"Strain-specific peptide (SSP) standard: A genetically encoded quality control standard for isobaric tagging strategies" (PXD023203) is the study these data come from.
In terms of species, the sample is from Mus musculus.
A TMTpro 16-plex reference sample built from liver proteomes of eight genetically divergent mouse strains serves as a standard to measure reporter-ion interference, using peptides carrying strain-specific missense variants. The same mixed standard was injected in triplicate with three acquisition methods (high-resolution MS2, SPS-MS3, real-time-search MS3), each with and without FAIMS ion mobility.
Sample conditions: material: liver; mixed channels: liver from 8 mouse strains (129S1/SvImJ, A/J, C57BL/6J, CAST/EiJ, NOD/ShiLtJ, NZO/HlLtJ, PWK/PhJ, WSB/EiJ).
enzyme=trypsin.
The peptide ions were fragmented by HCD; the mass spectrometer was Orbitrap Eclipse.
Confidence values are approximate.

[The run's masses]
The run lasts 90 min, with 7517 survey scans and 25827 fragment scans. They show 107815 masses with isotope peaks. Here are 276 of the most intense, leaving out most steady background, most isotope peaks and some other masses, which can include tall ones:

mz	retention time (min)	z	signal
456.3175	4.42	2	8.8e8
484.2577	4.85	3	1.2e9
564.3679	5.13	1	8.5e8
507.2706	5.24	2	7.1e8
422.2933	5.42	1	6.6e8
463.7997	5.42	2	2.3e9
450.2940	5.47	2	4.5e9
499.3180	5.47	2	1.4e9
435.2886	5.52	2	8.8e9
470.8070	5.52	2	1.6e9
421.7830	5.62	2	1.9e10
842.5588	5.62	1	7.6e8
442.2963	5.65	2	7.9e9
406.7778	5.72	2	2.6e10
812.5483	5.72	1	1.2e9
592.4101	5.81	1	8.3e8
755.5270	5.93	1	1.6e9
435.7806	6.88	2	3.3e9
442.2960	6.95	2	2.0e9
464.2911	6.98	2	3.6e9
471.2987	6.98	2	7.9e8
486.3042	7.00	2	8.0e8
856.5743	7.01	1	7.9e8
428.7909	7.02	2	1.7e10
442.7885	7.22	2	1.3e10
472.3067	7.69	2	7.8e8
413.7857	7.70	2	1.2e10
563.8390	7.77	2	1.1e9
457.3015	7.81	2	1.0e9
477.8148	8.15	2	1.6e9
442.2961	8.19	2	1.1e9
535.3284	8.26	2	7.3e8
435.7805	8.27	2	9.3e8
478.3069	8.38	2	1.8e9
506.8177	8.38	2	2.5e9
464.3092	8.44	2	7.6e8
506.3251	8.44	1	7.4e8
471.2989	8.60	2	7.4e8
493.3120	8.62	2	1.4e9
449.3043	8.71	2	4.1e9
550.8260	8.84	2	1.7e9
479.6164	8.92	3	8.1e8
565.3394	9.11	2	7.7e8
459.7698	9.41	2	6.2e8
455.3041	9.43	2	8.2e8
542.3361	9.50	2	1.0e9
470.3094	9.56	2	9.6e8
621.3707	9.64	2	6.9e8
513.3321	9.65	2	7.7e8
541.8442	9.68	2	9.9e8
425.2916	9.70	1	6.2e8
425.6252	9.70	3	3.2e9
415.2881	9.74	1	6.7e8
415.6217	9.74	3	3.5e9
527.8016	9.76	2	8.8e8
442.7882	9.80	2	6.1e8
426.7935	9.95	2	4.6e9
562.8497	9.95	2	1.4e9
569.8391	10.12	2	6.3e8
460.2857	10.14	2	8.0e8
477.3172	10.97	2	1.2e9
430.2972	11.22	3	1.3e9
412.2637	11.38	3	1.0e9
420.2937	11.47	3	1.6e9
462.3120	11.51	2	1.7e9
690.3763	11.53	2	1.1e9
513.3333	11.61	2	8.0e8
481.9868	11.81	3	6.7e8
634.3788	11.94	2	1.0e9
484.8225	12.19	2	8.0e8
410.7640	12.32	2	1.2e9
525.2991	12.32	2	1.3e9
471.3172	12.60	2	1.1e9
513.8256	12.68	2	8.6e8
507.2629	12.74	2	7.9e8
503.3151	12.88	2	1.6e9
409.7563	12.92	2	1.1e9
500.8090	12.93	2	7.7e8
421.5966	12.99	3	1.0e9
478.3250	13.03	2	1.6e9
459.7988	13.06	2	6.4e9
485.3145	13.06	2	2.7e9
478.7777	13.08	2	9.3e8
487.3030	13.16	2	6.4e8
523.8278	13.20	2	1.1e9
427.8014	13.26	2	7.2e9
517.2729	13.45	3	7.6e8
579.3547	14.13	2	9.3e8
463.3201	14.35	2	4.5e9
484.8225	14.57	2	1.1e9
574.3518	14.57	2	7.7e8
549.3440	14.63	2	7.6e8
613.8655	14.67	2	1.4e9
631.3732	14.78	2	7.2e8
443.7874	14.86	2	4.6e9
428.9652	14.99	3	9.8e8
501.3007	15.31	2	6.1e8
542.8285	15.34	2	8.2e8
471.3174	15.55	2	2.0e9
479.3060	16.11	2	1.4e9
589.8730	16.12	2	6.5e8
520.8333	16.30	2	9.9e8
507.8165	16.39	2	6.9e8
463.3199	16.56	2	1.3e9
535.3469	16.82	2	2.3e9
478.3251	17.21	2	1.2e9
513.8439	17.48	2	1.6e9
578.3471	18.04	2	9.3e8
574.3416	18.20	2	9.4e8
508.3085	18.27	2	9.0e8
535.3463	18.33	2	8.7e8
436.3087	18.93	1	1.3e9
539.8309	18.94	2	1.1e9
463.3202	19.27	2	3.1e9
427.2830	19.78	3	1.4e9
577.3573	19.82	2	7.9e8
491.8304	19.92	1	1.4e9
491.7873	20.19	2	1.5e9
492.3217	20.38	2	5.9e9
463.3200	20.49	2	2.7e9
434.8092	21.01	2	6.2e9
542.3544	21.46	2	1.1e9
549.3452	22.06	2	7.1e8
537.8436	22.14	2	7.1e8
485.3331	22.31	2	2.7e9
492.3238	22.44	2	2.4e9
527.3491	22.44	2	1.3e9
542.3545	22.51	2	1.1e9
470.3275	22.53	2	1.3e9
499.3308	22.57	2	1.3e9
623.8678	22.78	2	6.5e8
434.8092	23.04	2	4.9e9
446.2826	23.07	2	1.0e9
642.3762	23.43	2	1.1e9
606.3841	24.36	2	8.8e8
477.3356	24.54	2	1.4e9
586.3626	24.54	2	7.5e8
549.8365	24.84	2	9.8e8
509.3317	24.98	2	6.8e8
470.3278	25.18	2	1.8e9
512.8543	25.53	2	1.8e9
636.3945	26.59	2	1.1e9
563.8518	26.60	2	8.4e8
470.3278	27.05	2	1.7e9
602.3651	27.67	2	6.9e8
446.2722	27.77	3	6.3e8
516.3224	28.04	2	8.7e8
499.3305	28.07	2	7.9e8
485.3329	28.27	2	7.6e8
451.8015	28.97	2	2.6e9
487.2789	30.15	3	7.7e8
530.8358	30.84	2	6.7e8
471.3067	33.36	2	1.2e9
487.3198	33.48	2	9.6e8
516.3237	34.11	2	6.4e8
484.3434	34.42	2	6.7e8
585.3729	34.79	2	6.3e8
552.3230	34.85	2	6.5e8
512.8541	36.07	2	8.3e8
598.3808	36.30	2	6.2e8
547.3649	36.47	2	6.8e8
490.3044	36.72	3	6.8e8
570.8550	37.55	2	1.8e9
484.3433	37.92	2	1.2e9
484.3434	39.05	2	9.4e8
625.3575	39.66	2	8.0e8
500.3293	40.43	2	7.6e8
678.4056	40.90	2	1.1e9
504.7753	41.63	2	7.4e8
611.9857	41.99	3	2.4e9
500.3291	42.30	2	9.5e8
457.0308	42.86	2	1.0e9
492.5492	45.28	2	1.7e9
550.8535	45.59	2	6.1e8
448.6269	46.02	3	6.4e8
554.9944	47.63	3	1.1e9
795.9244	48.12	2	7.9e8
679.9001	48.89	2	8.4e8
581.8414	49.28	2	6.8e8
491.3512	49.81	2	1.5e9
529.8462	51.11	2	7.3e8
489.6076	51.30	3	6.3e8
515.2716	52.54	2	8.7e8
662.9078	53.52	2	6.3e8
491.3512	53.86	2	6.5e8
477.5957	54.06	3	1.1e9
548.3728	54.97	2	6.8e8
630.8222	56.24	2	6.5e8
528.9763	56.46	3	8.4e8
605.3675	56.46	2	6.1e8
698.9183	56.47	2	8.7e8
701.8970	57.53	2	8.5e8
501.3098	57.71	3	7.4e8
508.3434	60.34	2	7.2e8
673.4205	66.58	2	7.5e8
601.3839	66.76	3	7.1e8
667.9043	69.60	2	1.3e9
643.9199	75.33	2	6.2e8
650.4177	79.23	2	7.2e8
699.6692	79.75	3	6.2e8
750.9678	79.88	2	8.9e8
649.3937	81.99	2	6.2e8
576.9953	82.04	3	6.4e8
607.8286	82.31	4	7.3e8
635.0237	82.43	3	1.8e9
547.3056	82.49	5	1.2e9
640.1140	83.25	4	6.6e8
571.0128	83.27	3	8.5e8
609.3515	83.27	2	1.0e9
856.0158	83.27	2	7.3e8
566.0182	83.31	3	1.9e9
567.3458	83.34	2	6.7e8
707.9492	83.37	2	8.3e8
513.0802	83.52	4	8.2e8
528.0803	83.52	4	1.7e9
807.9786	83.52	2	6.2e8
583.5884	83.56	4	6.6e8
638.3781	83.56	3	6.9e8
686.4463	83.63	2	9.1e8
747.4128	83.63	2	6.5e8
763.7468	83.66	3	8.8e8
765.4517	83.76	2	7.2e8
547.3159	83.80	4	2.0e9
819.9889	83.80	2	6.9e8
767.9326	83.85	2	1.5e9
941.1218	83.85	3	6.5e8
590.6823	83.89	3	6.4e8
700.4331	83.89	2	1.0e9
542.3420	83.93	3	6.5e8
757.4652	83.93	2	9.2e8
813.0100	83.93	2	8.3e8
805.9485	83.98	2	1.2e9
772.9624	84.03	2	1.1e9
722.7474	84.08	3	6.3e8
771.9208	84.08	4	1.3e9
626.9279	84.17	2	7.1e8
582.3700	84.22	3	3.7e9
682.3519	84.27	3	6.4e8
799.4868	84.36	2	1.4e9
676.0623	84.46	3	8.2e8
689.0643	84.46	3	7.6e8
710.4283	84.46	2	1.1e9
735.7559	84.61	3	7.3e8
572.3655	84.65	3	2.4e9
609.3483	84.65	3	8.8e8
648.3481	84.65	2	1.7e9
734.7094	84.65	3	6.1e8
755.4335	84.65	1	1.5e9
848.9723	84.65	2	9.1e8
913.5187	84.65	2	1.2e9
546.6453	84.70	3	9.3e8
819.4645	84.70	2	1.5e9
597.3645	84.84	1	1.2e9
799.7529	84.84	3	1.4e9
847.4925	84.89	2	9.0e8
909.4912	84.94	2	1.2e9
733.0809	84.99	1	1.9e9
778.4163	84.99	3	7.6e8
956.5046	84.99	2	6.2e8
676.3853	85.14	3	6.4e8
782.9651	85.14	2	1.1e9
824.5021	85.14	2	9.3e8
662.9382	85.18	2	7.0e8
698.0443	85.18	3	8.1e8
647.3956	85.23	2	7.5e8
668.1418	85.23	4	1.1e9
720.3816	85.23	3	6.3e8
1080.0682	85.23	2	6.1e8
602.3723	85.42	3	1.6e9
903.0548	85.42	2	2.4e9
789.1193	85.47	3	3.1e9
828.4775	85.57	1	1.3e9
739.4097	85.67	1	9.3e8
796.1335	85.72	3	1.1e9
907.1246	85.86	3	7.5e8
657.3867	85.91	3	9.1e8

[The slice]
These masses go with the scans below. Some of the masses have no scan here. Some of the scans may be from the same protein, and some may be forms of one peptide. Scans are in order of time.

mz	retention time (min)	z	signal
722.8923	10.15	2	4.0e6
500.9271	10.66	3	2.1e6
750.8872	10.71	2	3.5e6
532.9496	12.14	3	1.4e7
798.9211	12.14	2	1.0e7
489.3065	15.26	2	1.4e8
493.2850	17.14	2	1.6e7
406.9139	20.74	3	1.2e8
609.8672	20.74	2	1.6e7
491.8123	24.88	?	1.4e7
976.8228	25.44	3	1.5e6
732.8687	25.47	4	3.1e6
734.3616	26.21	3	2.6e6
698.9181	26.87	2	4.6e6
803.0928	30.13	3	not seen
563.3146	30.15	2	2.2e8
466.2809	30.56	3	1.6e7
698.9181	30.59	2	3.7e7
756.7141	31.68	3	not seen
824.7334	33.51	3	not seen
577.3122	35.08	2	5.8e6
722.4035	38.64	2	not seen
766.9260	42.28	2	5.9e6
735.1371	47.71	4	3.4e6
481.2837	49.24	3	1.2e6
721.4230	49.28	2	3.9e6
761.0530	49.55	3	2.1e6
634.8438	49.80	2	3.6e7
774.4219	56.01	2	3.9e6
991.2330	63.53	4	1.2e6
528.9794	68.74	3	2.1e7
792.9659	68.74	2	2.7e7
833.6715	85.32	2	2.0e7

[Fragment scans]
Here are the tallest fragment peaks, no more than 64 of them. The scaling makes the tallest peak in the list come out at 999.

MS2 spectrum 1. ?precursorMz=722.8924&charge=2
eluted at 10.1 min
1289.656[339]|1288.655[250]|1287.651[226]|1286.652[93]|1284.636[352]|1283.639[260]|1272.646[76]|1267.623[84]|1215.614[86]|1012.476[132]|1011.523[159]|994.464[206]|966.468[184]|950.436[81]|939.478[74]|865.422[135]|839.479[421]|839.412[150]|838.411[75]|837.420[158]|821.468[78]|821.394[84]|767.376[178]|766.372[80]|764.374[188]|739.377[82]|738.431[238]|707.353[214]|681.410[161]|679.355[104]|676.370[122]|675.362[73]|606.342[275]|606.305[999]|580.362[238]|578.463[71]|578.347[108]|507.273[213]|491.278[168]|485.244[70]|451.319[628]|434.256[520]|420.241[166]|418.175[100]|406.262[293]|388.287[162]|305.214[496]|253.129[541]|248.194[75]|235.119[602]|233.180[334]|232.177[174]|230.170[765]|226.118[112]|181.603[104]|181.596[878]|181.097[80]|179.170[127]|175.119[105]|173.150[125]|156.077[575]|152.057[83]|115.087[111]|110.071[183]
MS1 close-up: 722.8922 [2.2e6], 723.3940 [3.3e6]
Fragment ions: intact tag (305.21); a1 (406.26); y5^2 (420.24); b1 (434.26); y1 (451.32); b2 (491.28); y2 (580.36); b3 (606.31); a4 (679.36); y3 (681.41); b4 (707.35); y4 (738.43); b5 (764.37); y5-H2O (821.47); y5 (839.48); b6 (865.42); a7 (966.47); b7 (994.46); y7 (1011.52)
Interpretation: [+304.2071]-EGDTGTEK[+304.2071]
Match confidence: confident, 99%

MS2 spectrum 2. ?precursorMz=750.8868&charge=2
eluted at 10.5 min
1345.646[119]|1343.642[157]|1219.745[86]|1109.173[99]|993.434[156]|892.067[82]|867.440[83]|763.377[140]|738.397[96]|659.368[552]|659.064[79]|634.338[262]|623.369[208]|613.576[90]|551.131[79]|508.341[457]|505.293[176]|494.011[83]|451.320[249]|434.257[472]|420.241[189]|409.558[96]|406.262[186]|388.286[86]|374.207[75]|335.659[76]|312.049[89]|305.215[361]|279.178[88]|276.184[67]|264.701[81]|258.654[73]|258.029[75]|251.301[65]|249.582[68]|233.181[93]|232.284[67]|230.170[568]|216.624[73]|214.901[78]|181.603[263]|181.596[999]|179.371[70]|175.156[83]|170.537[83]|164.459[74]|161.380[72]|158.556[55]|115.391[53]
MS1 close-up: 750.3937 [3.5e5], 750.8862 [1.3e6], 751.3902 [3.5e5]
Fragment ions: intact tag (305.22); a1 (406.26); b1 (434.26); y1 (451.32); b2 (505.29); y2 (508.34); y3 (623.37); b3 (634.34); y4 (738.40); b4 (763.38); y5 (867.44); b6 (993.43)
Interpretation: [+304.2071]-EAEEDDGK[+304.2071]
Match confidence: confident, 99%

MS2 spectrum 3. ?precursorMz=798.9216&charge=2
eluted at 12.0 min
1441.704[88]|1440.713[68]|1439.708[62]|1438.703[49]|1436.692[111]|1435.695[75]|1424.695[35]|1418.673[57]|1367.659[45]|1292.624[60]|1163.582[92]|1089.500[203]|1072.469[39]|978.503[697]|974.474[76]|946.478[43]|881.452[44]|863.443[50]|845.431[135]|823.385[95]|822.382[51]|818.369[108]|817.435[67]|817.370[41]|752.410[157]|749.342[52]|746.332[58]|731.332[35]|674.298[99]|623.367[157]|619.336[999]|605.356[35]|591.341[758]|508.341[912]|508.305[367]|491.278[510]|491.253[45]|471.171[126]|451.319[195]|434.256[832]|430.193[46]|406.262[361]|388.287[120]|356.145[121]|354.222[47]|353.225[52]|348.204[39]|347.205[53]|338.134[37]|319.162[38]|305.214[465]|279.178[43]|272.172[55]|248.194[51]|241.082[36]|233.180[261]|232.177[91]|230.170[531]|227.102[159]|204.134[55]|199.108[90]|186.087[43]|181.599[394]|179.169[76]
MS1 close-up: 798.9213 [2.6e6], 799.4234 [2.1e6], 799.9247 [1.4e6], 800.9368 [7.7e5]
Fragment ions: GQ internal (186.09); PE-CO internal (199.11); PE internal (227.10); intact tag (305.21); PEE-H2O internal (338.13); PEE internal (356.15); a1 (406.26); b1 (434.26); y1 (451.32); PEED internal (471.17); b2 (491.28); y2 (508.34); a3 (591.34); y3-H2O (605.36); b3 (619.34); y3 (623.37); y4 (752.41); a5 (817.44); b5 (845.43); y5-H2O (863.44); y5 (881.45); a6 (946.48); b6 (974.47); y6 (978.50); b7-NH3 (1072.47); b7 (1089.50); y8 (1163.58)
Interpretation: [+304.2071]-EGQPEEDGK[+304.2071]
Match confidence: confident, 99%

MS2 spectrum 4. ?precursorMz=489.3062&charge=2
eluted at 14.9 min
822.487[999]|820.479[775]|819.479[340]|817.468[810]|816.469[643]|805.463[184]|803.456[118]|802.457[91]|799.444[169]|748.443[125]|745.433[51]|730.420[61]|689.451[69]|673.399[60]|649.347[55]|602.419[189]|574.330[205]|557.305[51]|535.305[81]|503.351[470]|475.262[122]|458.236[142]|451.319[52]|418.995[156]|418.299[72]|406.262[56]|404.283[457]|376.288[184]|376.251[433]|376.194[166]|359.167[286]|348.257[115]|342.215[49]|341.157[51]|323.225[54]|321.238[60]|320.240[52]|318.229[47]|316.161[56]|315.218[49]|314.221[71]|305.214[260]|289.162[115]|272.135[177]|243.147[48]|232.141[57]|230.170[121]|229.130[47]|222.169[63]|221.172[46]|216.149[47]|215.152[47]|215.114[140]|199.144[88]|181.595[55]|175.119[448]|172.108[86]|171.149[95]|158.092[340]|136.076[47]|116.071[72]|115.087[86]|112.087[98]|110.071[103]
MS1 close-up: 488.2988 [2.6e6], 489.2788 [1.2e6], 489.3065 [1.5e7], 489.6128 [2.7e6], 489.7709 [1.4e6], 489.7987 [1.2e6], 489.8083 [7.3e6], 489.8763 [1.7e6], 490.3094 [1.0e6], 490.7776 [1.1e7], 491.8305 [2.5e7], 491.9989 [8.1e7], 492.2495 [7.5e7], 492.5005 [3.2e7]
Fragment ions: R-NH3 immonium (112.09); y1-NH3 (158.09); y1 (175.12); y2-NH3 (215.11); y5-H2O^2 (229.13); y2 (232.14); y3-NH3 (272.14); y3 (289.16); intact tag (305.21); y4-NH3 (359.17); y4 (376.19); a1 (376.29); b1 (404.28); y5-NH3 (458.24); y5 (475.26); b2 (503.35); y6-NH3 (557.31); y6 (574.33); b3 (602.42); b4 (689.45)
Interpretation: [+304.2071]-VVVSGGR
Match confidence: confident, 99%

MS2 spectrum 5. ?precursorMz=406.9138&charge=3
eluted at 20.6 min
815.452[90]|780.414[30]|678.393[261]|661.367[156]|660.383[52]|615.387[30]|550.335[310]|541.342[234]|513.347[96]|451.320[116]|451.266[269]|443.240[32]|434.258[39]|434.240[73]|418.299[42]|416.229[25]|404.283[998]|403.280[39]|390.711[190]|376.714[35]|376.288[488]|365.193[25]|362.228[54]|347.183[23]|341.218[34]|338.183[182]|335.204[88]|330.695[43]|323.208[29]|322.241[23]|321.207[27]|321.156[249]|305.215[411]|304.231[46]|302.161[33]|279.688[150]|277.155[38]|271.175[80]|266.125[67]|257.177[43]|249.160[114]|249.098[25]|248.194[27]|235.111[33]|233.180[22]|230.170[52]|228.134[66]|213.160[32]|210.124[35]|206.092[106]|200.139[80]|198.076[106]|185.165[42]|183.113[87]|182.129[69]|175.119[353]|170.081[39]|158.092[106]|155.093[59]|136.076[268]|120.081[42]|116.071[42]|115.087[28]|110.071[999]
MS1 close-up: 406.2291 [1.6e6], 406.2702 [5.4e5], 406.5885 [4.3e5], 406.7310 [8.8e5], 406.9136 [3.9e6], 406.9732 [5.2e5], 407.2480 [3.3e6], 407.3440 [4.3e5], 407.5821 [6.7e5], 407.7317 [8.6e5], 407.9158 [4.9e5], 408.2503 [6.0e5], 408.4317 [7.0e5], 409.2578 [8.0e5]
Fragment ions: H immonium (110.07); Y immonium (136.08); y1-NH3 (158.09); y1 (175.12); VL-CO internal (185.17); QV-CO internal (200.14); VL internal (213.16); QV internal (228.13); LY-CO internal (249.16); HQ internal (266.13); b2^2 (271.18); LY internal (277.16); intact tag (305.22); y2-NH3 (321.16); b3^2 (335.20); y2 (338.18); QVL internal (341.22); HQV internal (365.19); a1 (376.29); b1 (404.28); y3-NH3 (434.24); y3 (451.27); a2 (513.35); b2 (541.34); y4 (550.34); y5-NH3 (661.37); y5 (678.39); y6 (815.45)
Interpretation: [+304.2071]-VHQVLYR
Match confidence: confident, 99%

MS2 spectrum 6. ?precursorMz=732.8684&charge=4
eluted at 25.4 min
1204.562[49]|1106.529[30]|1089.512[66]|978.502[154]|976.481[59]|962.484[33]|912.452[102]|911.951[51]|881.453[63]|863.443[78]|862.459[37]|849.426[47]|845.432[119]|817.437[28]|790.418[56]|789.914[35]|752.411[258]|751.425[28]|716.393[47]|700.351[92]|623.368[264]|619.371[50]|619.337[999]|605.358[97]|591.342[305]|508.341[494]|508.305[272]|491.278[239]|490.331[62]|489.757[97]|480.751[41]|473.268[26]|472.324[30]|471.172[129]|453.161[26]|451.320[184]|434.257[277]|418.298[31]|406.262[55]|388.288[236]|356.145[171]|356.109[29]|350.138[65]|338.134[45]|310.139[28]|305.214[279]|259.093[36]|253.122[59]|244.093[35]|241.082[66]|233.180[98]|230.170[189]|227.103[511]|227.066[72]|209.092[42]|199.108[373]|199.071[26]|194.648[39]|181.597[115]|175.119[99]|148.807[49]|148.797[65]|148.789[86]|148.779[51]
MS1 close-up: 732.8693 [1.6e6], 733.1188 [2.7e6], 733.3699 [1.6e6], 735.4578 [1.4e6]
Compared with scan 3, this peptide measures about 1331.62 Da heavier. The peaks in common include scan 3's b5, b7, y1, y2, y3, y4, y5 and y6.
Fragment ions: PE-CO internal (199.11); PE-H2O internal (209.09); PE internal (227.10); EE-H2O internal (241.08); DQ internal (244.09); EE internal (259.09); intact tag (305.21); PEE-H2O internal (338.13); PEE internal (356.15); a1 (406.26); b1 (434.26); y1 (451.32); PEED internal (471.17); b2-H2O (473.27); y6-H2O^2 (480.75); y6^2 (489.76); y2-H2O (490.33); b2 (491.28); y2 (508.34); a3 (591.34); y3-H2O (605.36); b3 (619.34); GK[+304.2071]E internal (619.37); y3 (623.37); b4 (716.39); y4 (752.41); b9^2 (789.91); b9^2+i (790.42); a5 (817.44); b5 (845.43); y5-H2O (863.44); y5 (881.45); b11^2 (911.95); b11^2+i (912.45); y6 (978.50); b7 (1089.51); y8-NH3 (1204.56)
Interpretation: [+304.2071]-EGQPEEDGK[+304.2071]EDQPEEDGK[+304.2071]
Match confidence: confident, 99%

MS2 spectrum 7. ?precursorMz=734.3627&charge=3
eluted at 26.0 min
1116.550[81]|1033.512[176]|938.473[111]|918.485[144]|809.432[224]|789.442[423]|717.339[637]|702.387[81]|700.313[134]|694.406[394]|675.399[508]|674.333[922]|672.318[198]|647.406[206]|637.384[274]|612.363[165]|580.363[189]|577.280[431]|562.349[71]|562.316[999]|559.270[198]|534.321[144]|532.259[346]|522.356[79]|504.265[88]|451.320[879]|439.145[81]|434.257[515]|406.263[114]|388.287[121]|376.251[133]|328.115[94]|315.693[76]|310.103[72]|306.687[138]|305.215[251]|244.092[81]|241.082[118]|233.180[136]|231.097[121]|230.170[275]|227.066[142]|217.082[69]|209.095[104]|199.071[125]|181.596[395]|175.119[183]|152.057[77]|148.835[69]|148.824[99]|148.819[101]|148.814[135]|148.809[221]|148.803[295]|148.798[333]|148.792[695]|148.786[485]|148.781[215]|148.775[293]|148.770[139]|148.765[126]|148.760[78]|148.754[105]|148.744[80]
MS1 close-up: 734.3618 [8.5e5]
Fragment ions: GGE internal (244.09); intact tag (305.22); a1 (406.26); b1 (434.26); y1 (451.32); a2 (534.32); b2 (562.32); y2-H2O (562.35); y2 (580.36); y3 (637.38); a3 (647.41); b3 (675.40); y4 (694.41); b4 (789.44); y5 (809.43); b5 (918.49); y6 (938.47); b6 (1033.51); b7-H2O (1116.55)
Interpretation: [+304.2071]-EQINEDTEEDGGEK[+304.2071]
Match confidence: confident, 99%

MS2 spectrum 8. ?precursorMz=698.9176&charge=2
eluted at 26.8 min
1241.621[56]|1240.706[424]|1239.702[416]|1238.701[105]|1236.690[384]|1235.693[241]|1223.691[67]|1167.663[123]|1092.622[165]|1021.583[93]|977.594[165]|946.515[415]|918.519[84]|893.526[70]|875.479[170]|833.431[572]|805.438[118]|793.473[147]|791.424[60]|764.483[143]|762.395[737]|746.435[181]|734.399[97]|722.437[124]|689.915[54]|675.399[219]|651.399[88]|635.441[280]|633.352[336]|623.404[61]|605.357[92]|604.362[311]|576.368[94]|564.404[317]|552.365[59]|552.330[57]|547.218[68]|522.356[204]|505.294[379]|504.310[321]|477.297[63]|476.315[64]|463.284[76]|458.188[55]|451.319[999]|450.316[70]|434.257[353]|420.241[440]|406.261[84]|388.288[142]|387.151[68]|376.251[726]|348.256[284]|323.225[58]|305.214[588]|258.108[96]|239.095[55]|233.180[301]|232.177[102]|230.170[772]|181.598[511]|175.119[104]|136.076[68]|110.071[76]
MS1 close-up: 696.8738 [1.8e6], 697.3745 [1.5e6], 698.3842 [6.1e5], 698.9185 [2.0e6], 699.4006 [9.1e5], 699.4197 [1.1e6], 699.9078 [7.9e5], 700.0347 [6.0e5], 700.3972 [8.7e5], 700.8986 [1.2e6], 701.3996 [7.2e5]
Fragment ions: intact tag (305.21); a1 (406.26); b1 (434.26); y1 (451.32); a2 (477.30); b2 (505.29); y2 (522.36); a3 (576.37); b3 (604.36); y3 (651.40); b4 (675.40); prec-H2O^2 (689.92); y4 (722.44); b5 (746.44); y5 (793.47); b6 (875.48); a7 (918.52); b7 (946.52)
Interpretation: [+304.2071]-EAVAAEAK[+304.2071]
Match confidence: confident, 99%

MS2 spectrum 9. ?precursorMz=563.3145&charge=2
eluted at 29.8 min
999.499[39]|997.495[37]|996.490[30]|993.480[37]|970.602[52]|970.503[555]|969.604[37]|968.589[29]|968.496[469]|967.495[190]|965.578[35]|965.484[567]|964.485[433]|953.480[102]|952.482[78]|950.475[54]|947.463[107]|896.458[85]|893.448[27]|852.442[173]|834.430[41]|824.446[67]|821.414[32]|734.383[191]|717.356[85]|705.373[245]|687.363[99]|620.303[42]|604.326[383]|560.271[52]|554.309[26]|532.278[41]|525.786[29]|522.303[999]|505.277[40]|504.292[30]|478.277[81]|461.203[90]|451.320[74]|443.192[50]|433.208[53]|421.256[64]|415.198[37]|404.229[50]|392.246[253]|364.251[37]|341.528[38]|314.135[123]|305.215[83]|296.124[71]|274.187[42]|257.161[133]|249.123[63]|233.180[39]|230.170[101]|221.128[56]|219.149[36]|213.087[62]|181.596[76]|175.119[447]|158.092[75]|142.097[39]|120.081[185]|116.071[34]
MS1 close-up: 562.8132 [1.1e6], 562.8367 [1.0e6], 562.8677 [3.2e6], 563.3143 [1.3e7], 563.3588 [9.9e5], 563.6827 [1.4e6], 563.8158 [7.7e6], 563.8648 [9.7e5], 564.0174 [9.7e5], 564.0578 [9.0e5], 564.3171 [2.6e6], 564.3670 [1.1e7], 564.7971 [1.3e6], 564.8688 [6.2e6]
Fragment ions: F immonium (120.08); y1-NH3 (158.09); y1 (175.12); PD internal (213.09); TF-CO internal (221.13); TF internal (249.12); y2-NH3 (257.16); y2 (274.19); PDT-H2O internal (296.12); intact tag (305.22); PDT internal (314.14); a1 (364.25); b1 (392.25); y3-NH3 (404.23); y3 (421.26); PDTF internal (461.20); y4-H2O (504.29); y4-NH3 (505.28); y4 (522.30); prec-H2O^2 (554.31); PDTFV internal (560.27); b3 (604.33); y5-NH3 (620.30); b4-H2O (687.36); b4 (705.37); y6-NH3 (717.36); y6 (734.38); a5 (824.45); b5-H2O (834.43); b5 (852.44)
Interpretation: [+304.2071]-SPDTFVR
Match confidence: confident, 99%

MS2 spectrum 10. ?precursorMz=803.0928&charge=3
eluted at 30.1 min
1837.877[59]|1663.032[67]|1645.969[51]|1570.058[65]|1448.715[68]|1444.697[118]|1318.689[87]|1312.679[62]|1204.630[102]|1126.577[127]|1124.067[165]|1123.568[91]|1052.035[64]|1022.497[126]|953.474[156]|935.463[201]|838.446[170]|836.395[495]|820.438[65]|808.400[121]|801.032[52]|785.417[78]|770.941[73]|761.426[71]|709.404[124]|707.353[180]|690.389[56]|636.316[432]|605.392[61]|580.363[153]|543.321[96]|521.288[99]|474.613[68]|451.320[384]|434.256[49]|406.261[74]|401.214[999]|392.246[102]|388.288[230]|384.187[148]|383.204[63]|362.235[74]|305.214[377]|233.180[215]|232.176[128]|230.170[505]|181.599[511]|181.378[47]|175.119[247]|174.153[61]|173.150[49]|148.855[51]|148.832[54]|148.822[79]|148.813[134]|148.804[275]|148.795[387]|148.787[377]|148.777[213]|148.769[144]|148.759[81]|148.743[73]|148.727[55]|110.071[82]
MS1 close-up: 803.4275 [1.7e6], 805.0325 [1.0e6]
Fragment ions: intact tag (305.21); b1 (392.25); y1 (451.32); b2 (521.29); y2 (580.36); b3 (636.32); b4 (707.35); y3 (709.40); b9^2 (785.42); a5 (808.40); y4-H2O (820.44); b5 (836.40); y4 (838.45); b6 (935.46); y5 (953.47); b7 (1022.50)
Interpretation: [+304.2071]-SEDAEVSK[+304.2071]DEEEK[+304.2071]
Match confidence: confident, 99%

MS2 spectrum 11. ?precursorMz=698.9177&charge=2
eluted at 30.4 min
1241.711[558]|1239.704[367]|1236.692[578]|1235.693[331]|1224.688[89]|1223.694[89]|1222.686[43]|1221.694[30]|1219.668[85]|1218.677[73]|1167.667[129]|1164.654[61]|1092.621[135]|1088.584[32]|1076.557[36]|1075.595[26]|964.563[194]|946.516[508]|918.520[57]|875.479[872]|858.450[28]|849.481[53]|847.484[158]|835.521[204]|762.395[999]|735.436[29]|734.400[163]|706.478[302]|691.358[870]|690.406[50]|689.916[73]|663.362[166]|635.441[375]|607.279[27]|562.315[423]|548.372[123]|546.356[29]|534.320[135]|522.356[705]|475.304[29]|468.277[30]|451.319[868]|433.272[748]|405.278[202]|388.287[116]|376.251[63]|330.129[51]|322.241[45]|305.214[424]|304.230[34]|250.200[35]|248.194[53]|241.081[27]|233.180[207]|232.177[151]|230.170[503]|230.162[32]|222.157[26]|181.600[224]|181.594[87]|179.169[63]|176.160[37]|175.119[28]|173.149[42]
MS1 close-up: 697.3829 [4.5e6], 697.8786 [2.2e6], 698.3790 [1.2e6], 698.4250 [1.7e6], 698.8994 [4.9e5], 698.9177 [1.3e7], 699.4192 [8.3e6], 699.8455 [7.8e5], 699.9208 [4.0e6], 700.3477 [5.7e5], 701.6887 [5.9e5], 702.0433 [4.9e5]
Fragment ions: intact tag (305.21); EEA internal (330.13); a1 (405.28); b1 (433.27); y1 (451.32); y2 (522.36); a2 (534.32); b2 (562.32); y3 (635.44); a3 (663.36); prec-H2O^2 (689.92); prec-NH3^2 (690.41); b3 (691.36); y4 (706.48); a4 (734.40); b4 (762.40); y5 (835.52); a5 (847.48); b5-NH3 (858.45); b5 (875.48); a6 (918.52); b6 (946.52); y6 (964.56)
Interpretation: [+304.2071]-QEEALAK[+304.2071]
Match confidence: confident, 99%

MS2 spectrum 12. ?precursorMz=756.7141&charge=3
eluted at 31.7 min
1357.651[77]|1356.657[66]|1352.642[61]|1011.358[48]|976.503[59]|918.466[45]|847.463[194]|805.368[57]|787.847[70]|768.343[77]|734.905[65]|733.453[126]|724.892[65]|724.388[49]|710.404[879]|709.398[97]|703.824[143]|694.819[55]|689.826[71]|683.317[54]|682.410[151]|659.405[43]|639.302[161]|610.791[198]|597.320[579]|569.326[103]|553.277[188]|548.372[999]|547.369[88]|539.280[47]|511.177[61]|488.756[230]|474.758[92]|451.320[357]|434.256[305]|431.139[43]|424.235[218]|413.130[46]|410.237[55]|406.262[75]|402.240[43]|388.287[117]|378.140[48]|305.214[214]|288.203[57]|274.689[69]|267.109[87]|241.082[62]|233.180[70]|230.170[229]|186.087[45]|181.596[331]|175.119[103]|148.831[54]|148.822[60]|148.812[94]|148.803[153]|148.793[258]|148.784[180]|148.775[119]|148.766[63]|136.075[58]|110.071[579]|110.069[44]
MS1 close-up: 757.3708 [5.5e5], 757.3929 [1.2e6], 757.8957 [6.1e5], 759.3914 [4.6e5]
Fragment ions: H immonium (110.07); Y immonium (136.08); GQ internal (186.09); HE internal (267.11); y2^2 (274.69); intact tag (305.21); a1 (406.26); b4^2 (424.24); EEDG internal (431.14); b1 (434.26); y1 (451.32); b5^2 (488.76); HEED internal (511.18); y2 (548.37); b6^2 (553.28); a2 (569.33); b2 (597.32); b7^2 (610.79); b8^2 (639.30); y3-NH3 (659.41); a3 (682.41); b9-H2O^2 (694.82); b9^2 (703.82); b3 (710.40); y4 (733.45); b10^2 (768.34); b11-H2O^2 (787.85); b4 (847.46); b5 (976.50)
Interpretation: [+304.2071]-EYLHEEDGEEGQPK[+304.2071]
Match confidence: confident, 99%

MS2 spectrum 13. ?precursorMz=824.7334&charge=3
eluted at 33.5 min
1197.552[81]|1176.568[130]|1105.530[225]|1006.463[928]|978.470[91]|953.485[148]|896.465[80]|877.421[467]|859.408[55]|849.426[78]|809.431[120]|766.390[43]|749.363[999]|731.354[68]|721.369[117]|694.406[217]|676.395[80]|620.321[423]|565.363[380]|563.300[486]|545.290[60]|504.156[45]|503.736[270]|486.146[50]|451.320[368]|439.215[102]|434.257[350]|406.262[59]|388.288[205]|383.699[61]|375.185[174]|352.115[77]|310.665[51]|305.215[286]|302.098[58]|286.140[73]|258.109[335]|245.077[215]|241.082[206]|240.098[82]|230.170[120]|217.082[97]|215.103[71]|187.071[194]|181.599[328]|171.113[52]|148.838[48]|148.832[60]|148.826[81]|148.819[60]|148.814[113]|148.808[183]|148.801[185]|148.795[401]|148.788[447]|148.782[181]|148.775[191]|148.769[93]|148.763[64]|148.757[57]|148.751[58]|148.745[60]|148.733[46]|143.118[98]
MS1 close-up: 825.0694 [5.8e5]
Fragment ions: VA-CO internal (143.12); VA internal (171.11); EG internal (187.07); VD internal (215.10); DE-CO internal (217.08); EQ-H2O internal (240.10); DE internal (245.08); EQ internal (258.11); AVD internal (286.14); DEG internal (302.10); intact tag (305.22); a1 (406.26); b1 (434.26); y1 (451.32); b2-H2O (545.29); b2 (563.30); y2 (565.36); b3 (620.32); y3-H2O (676.40); y3 (694.41); a4 (721.37); b4-H2O (731.35); b4 (749.36); y4 (809.43); a5 (849.43); b5-H2O (859.41); b5 (877.42); y5 (896.47); y6 (953.49); a6 (978.47); b6 (1006.46); b7 (1105.53); b8 (1176.57); y8 (1197.55)
Interpretation: [+304.2071]-EEGEQEVAVDEGSDENK[+304.2071]
Match confidence: confident, 99%

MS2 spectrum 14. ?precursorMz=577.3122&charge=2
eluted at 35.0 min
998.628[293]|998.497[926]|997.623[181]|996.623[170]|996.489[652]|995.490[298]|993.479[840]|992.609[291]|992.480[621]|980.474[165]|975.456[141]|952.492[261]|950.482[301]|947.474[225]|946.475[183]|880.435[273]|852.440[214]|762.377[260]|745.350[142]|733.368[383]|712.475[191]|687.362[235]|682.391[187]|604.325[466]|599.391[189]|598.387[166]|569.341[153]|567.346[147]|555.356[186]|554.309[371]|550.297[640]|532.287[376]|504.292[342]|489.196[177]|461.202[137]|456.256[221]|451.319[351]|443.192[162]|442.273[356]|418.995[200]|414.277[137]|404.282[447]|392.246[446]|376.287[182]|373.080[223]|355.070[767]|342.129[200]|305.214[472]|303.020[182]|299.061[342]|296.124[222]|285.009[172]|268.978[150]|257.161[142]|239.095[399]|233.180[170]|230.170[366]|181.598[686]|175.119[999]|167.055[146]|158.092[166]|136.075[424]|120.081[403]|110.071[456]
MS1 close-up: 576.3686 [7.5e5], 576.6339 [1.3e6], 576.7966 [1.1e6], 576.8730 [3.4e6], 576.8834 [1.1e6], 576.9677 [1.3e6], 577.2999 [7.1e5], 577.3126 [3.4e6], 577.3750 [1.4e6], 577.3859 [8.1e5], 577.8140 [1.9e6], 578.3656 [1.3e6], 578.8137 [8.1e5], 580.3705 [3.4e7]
Relative to scan 9, this peptide measures about 28.00 Da heavier. Shared peaks include that scan's b1, b3 and y1. Shifted by that mass: scan 9's b4 to 733.37, b5 to 880.44, y4 to 550.30, y6 to 762.38.
Fragment ions: F immonium (120.08); y1-NH3 (158.09); y1 (175.12); y2-NH3 (257.16); intact tag (305.21); PDT[+27.9949] internal (342.13); b1 (392.25); PDT[+27.9949]F internal (489.20); y4-H2O (532.29); y4 (550.30); b3 (604.33); b4 (733.37); y6-NH3 (745.35); y6 (762.38); a5 (852.44); b5 (880.44)
Interpretation: [+304.2071]-SPDT[+27.9949]FVR
Match confidence: fairly confident, 90%

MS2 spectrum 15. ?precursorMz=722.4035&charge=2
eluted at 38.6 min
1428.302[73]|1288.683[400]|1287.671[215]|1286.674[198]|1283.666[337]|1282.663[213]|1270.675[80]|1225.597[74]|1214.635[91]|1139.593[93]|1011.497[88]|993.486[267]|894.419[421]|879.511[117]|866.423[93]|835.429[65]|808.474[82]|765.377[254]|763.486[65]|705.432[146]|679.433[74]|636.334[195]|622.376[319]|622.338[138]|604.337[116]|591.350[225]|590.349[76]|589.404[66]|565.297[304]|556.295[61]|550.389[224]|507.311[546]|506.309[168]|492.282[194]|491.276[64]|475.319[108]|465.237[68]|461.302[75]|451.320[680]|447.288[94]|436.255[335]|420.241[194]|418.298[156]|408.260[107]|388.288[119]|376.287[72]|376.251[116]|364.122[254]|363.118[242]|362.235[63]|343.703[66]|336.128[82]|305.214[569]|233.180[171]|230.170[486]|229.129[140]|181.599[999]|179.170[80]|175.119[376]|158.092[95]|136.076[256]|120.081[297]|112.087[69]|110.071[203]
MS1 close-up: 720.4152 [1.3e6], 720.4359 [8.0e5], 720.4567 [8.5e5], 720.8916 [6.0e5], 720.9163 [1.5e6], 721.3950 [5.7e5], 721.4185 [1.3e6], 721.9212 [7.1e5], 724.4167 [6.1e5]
Fragment ions: intact tag (305.21); a1 (408.26); b1 (436.26); y1 (451.32); y2 (550.39); b2 (565.30); b3 (636.33); y3 (679.43); b4 (765.38); y4 (808.47); a5 (866.42); y5 (879.51); b5 (894.42); b6 (993.49)
Interpretation: [+304.2071]-MEAEEVK[+304.2071]
Match confidence: confident, 99%

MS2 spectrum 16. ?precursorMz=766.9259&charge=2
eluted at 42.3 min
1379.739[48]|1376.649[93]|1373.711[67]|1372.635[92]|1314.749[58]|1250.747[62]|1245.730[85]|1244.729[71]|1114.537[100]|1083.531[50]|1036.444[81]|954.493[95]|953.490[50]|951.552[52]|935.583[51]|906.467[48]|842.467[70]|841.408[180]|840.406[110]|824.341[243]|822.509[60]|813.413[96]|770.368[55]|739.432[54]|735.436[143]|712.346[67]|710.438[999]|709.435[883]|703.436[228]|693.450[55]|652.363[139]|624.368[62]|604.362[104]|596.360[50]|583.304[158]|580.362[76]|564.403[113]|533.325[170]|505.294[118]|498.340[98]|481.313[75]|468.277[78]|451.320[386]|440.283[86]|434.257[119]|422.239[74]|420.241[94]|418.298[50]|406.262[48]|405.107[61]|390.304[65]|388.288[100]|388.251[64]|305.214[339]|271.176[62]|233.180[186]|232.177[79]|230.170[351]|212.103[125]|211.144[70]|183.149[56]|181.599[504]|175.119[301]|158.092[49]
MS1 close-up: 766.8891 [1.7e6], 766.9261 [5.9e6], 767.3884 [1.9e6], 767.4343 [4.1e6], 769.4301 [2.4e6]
Fragment ions: intact tag (305.21); a1 (440.28); y1 (451.32); b1 (468.28); y2 (580.36); b2 (583.30); y3 (693.45); b3 (712.35); b5 (840.41); b6 (953.49)
Interpretation: [+304.2071]-YDEGAIEK[+304.2071]
Match confidence: fairly confident, 90%

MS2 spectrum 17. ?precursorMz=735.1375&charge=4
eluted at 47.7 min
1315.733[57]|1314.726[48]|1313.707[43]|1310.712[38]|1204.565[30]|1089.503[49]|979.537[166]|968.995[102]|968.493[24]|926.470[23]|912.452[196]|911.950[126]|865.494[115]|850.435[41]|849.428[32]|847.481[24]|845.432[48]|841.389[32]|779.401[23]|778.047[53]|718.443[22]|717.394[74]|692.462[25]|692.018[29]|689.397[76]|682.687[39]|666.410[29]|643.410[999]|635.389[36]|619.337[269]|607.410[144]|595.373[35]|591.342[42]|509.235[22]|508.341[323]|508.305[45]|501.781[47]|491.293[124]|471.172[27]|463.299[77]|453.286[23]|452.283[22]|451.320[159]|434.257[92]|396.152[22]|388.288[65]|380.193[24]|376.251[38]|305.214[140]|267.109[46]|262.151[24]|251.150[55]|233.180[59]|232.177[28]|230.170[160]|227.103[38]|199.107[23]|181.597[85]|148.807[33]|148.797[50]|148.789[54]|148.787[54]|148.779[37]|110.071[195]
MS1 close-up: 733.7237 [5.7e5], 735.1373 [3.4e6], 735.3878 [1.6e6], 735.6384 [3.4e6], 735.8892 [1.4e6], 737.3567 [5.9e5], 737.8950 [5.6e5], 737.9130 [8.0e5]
Compared with scan 3, this peptide measures about 1340.69 Da heavier. Shared peaks include scan 3's b1, b3, b5, b7, y1 and y2.
Fragment ions: H immonium (110.07); intact tag (305.21); LHE internal (380.19); HEE internal (396.15); b1 (434.26); y1 (451.32); PEED internal (471.17); y6^2 (501.78); y2 (508.34); LHEE internal (509.24); a3 (591.34); y3 (607.41); b3 (619.34); y4-H2O (718.44); b5 (845.43); y5-H2O (847.48); y5 (865.49); b11^2 (911.95); b11^2+i (912.45); b12^2 (968.49); b7 (1089.50)
Interpretation: [+304.2071]-EGQPEEDGK[+304.2071]EDLHEEVGK[+304.2071]
Match confidence: confident, 99%

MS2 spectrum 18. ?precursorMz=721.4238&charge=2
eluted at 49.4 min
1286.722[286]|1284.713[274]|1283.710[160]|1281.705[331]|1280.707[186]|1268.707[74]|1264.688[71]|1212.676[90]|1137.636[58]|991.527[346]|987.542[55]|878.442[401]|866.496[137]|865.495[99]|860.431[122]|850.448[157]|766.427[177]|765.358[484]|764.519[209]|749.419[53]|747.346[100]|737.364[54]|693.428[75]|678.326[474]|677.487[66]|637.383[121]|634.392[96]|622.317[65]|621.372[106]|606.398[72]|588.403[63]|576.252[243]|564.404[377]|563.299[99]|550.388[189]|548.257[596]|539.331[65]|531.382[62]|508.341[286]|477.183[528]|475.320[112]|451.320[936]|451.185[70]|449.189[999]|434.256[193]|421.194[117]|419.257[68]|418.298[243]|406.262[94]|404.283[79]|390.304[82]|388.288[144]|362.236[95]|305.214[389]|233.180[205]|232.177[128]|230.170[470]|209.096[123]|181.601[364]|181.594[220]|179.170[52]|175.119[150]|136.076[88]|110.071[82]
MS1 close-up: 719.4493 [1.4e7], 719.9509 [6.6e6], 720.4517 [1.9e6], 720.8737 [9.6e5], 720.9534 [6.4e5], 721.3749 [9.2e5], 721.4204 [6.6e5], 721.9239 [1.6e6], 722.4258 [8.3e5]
Fragment ions: intact tag (305.21); a1 (406.26); b1 (434.26); y1 (451.32); b2 (563.30); y2 (564.40); y3 (677.49); b3 (678.33); a4 (737.36); b4-H2O (747.35); y4 (764.52); b4 (765.36); a5 (850.45); b5-H2O (860.43); b5 (878.44); b6 (991.53)
Interpretation: [+304.2071]-EEDSIIK[+304.2071]
Match confidence: confident, 99%

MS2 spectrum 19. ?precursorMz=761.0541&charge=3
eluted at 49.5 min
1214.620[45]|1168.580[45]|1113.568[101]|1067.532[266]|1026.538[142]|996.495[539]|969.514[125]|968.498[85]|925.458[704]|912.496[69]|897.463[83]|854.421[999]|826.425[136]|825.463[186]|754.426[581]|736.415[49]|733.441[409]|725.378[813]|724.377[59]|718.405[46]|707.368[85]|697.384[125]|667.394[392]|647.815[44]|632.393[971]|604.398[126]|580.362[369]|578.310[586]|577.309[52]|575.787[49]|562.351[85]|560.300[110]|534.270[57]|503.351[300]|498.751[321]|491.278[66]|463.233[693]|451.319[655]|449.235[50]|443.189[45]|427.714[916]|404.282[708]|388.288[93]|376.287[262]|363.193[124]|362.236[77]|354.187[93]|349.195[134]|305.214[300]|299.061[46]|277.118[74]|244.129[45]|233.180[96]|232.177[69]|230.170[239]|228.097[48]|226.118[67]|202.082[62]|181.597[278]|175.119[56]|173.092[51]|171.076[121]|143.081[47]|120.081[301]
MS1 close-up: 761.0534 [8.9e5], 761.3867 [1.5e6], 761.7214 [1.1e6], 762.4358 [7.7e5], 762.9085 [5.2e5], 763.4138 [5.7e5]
Fragment ions: F immonium (120.08); AA internal (143.08); AT internal (173.09); SGG internal (202.08); AAT-H2O internal (226.12); AAT internal (244.13); FE internal (277.12); intact tag (305.21); b1 (362.24); y1 (451.32); b2 (491.28); b3-H2O (560.30); y2-H2O (562.35); b3 (578.31); y2 (580.36); y3 (667.39); a4 (697.38); b4-H2O (707.37); b4 (725.38); y4-H2O (736.42); y4 (754.43); y5 (825.46); a5 (826.43); b5 (854.42); a6 (897.46); y6 (912.50); b6 (925.46); a7 (968.50); y7 (969.51); b7 (996.50); y8 (1026.54); b8 (1067.53); y9 (1113.57); b9 (1168.58); y10 (1214.62)
Interpretation: [+304.2071]-GT[+27.9949]SFEAAATSGGSASSEK[+304.2071]
Match confidence: leaning, 80%
Competing matches: [+304.2071]-GTS[+27.9949]FEAAATSGGSASSEK[+304.2071] (doubtful, 5%)

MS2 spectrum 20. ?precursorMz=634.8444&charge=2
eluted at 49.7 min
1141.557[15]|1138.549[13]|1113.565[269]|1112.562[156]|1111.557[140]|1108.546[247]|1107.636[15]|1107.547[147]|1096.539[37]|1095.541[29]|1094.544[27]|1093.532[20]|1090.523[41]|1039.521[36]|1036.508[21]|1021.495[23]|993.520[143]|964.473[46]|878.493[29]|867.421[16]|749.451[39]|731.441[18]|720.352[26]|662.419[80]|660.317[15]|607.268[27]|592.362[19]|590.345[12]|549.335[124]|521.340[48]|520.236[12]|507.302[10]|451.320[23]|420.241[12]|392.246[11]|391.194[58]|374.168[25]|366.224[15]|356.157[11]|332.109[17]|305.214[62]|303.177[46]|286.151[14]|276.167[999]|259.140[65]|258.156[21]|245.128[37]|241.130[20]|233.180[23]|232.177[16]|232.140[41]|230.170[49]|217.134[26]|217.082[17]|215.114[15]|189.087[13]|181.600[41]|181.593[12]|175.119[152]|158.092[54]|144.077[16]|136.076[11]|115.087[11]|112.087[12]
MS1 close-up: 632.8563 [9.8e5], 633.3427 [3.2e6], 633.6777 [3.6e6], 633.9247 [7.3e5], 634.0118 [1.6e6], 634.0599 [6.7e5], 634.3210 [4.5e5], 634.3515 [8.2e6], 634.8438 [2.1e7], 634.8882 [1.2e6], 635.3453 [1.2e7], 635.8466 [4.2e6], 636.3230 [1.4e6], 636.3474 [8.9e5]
Fragment ions: R-NH3 immonium (112.09); y1-NH3 (158.09); y1 (175.12); SE-CO internal (189.09); SE internal (217.08); y2-H2O (258.16); y2-NH3 (259.14); y2 (276.17); intact tag (305.21); SED internal (332.11); y3-NH3 (374.17); y3 (391.19); y4 (520.24); a2 (521.34); b2 (549.34); y5 (607.27); b3 (662.42); y6 (720.35); b4-H2O (731.44); b4 (749.45); y7 (867.42); b5 (878.49); b6 (993.52)
Interpretation: [+304.2071]-PFLSEDTR
Match confidence: confident, 99%

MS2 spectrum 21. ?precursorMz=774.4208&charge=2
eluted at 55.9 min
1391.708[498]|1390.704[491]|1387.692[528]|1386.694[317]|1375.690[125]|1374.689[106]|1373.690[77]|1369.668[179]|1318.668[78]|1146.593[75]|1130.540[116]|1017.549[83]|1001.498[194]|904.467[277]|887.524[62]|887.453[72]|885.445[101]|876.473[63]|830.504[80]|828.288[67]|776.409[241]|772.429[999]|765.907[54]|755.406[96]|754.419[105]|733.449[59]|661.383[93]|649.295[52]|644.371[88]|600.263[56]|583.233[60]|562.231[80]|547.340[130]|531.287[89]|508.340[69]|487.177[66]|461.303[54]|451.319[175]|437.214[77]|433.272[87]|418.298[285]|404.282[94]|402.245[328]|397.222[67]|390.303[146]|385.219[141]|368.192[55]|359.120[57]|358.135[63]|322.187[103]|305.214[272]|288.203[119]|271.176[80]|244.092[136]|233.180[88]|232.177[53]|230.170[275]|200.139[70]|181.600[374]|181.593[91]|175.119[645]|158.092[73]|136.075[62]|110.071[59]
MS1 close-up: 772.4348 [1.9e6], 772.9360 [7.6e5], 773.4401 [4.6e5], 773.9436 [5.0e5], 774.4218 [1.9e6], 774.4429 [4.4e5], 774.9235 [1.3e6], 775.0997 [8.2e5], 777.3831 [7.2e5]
Fragment ions: y1-NH3 (158.09); y1 (175.12); EN internal (244.09); y2-NH3 (271.18); y2 (288.20); intact tag (305.21); NDQ internal (358.14); END internal (359.12); y3-NH3 (385.22); a1 (390.30); y3 (402.25); b1 (418.30); ENDQ internal (487.18); y4 (531.29); b2 (547.34); y5 (644.37); b3 (661.38); y6-H2O (754.42); y6-NH3 (755.41); prec-NH3^2 (765.91); y6 (772.43); b4 (776.41); a5 (876.47); y7 (887.45); b5 (904.47); y8 (1001.50); b6 (1017.55); y9 (1130.54); b7 (1146.59)
Interpretation: [+304.2071]-LENDQIENLR
Match confidence: confident, 99%

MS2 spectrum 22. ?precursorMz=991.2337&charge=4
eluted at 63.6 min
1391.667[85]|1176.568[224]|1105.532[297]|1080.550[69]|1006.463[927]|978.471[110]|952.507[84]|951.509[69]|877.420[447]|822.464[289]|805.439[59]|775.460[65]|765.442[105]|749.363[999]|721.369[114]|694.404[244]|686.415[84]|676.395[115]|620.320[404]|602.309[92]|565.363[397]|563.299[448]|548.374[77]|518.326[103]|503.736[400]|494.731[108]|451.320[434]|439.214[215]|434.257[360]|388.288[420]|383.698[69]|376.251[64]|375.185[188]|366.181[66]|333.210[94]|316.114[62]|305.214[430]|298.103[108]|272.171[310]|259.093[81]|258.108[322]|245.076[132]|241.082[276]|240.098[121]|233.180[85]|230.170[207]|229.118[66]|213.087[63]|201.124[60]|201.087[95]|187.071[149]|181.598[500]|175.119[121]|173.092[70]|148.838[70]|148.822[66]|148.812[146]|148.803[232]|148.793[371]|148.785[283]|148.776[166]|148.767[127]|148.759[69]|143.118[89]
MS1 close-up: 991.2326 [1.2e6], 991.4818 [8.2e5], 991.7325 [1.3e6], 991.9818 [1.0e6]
Against scan 13, the neutral mass is about 1489.73 Da heavier. The peaks in common include scan 13's b4, b5, b6, b7, b8, y1, y2 and y3.
Fragment ions: EA-CO internal (173.09); EG internal (187.07); EA internal (201.09); EV-CO internal (201.12); EV internal (229.12); EQ-H2O internal (240.10); EE-H2O internal (241.08); DE internal (245.08); EQ internal (258.11); EE internal (259.09); EGE-H2O internal (298.10); intact tag (305.21); EGE internal (316.11); b1 (434.26); y1 (451.32); b2 (563.30); y2 (565.36); b3-H2O (602.31); b3 (620.32); y3-H2O (676.40); y3 (694.40); a4 (721.37); b4 (749.36); y4 (765.44); ENK[+304.2071]V internal (775.46); y5-NH3 (805.44); y5 (822.46); b5 (877.42); y6 (951.51); a6 (978.47); b6 (1006.46); y7 (1080.55); b7 (1105.53); b8 (1176.57); y10-H2O (1391.67)
Interpretation: [+304.2071]-EEGEQEVAVDEGSDENK[+304.2071]VEAEEEGAENK[+304.2071]
Match confidence: confident, 99%

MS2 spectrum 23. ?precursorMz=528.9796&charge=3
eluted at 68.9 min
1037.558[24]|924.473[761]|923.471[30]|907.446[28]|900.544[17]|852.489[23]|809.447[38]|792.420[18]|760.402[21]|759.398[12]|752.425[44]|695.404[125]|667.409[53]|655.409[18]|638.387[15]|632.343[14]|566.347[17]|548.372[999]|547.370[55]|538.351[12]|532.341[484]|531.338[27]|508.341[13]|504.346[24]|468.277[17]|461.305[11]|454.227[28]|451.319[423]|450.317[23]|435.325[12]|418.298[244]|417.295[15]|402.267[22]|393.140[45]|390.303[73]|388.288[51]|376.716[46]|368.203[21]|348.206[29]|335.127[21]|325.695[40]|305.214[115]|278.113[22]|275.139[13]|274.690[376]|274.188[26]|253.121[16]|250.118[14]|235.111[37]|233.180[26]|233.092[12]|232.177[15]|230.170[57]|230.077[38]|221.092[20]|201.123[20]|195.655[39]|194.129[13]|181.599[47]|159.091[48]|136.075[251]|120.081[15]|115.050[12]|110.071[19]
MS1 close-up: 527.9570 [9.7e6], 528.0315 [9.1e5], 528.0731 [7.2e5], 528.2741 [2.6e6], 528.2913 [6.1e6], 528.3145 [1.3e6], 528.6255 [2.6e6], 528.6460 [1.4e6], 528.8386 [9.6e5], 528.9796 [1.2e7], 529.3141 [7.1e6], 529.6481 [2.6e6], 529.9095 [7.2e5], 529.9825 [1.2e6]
Fragment ions: GG internal (115.05); Y immonium (136.08); YG internal (221.09); GGD internal (230.08); NY-CO internal (250.12); y2^2 (274.69); NY internal (278.11); intact tag (305.21); a1 (390.30); YGGD internal (393.14); b1 (418.30); y1 (451.32); a2 (504.35); b2 (532.34); y2 (548.37); a3 (667.41); b3 (695.40); b4 (752.43); b5-NH3 (792.42); b5 (809.45); b6-NH3 (907.45); b6 (924.47); b7 (1037.56)
Interpretation: [+304.2071]-INYGGDIPK[+304.2071]
Match confidence: confident, 99%

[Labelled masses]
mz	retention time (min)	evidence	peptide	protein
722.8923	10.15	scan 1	[+304.2071]-EGDTGTEK[+304.2071]	Hmgn5
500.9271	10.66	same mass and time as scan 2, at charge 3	[+304.2071]-EAEEDDGK[+304.2071]	Hmgn5
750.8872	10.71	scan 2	[+304.2071]-EAEEDDGK[+304.2071]	Hmgn5
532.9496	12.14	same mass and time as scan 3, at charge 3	[+304.2071]-EGQPEEDGK[+304.2071]	Hmgn5
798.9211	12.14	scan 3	[+304.2071]-EGQPEEDGK[+304.2071]	Hmgn5
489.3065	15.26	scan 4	[+304.2071]-VVVSGGR	Etfa
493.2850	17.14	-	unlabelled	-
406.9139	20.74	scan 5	[+304.2071]-VHQVLYR	Tst
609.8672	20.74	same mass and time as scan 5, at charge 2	[+304.2071]-VHQVLYR	Tst
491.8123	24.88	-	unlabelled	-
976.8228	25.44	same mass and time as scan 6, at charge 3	[+304.2071]-EGQPEEDGK[+304.2071]EDQPEEDGK[+304.2071]	Hmgn5
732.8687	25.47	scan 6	[+304.2071]-EGQPEEDGK[+304.2071]EDQPEEDGK[+304.2071]	Hmgn5
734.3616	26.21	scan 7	[+304.2071]-EQINEDTEEDGGEK[+304.2071]	Hmgn5
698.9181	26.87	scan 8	[+304.2071]-EAVAAEAK[+304.2071]	Hmgn5
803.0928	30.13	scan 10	[+304.2071]-SEDAEVSK[+304.2071]DEEEK[+304.2071]	Hmgn5
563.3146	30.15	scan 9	[+304.2071]-SPDTFVR	Etfa
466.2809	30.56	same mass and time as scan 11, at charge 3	[+304.2071]-QEEALAK[+304.2071]	Sec14l2
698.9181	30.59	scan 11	[+304.2071]-QEEALAK[+304.2071]	Sec14l2
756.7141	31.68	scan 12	[+304.2071]-EYLHEEDGEEGQPK[+304.2071]	Hmgn5
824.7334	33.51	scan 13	[+304.2071]-EEGEQEVAVDEGSDENK[+304.2071]	Hmgn5
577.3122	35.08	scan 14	[+304.2071]-SPDT[+27.9949]FVR	Etfa
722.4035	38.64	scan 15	[+304.2071]-MEAEEVK[+304.2071]	Hmgn5
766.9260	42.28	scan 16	[+304.2071]-YDEGAIEK[+304.2071]	Sugct
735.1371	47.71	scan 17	[+304.2071]-EGQPEEDGK[+304.2071]EDLHEEVGK[+304.2071]	Hmgn5
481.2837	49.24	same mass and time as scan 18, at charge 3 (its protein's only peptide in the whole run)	[+304.2071]-EEDSIIK[+304.2071]	Slc22a30 (rests on one peptide)
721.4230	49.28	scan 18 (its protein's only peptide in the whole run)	[+304.2071]-EEDSIIK[+304.2071]	Slc22a30 (rests on one peptide)
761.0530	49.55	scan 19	[+304.2071]-GT[+27.9949]SFEAAATSGGSASSEK[+304.2071] (site uncertain)	Etfa
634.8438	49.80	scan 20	[+304.2071]-PFLSEDTR	Sec14l2
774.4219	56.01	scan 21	[+304.2071]-LENDQIENLR	Mars1
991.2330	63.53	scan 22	[+304.2071]-EEGEQEVAVDEGSDENK[+304.2071]VEAEEEGAENK[+304.2071]	Hmgn5
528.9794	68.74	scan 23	[+304.2071]-INYGGDIPK[+304.2071]	Sec14l2
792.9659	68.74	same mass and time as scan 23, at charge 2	[+304.2071]-INYGGDIPK[+304.2071]	Sec14l2
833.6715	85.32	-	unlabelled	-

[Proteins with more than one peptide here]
- Scans 1, 2, 3, 6, 7, 8, 10, 12, 13, 15, 17 and 22: 12 peptides of High mobility group nucleosome-binding domain-containing protein 5 (Hmgn5, Q9JL35). These scans cover residues 92-112, 114-121, 167-179, 203-210, 218-225, 237-254, 291-304, 309-326 and 364-391 of its 406 residues.
- Scans 4, 9, 14 and 19: 3 peptides of Electron transfer flavoprotein subunit alpha, mitochondrial (Etfa, Q99LC5). These scans cover residues 140-146, 170-187 and 217-223 of its 333 residues.
- Scans 11, 20 and 23: 3 peptides of SEC14-like protein 2 (Sec14l2, Q99J08). These scans cover residues 12-18, 207-214 and 258-266 of its 403 residues.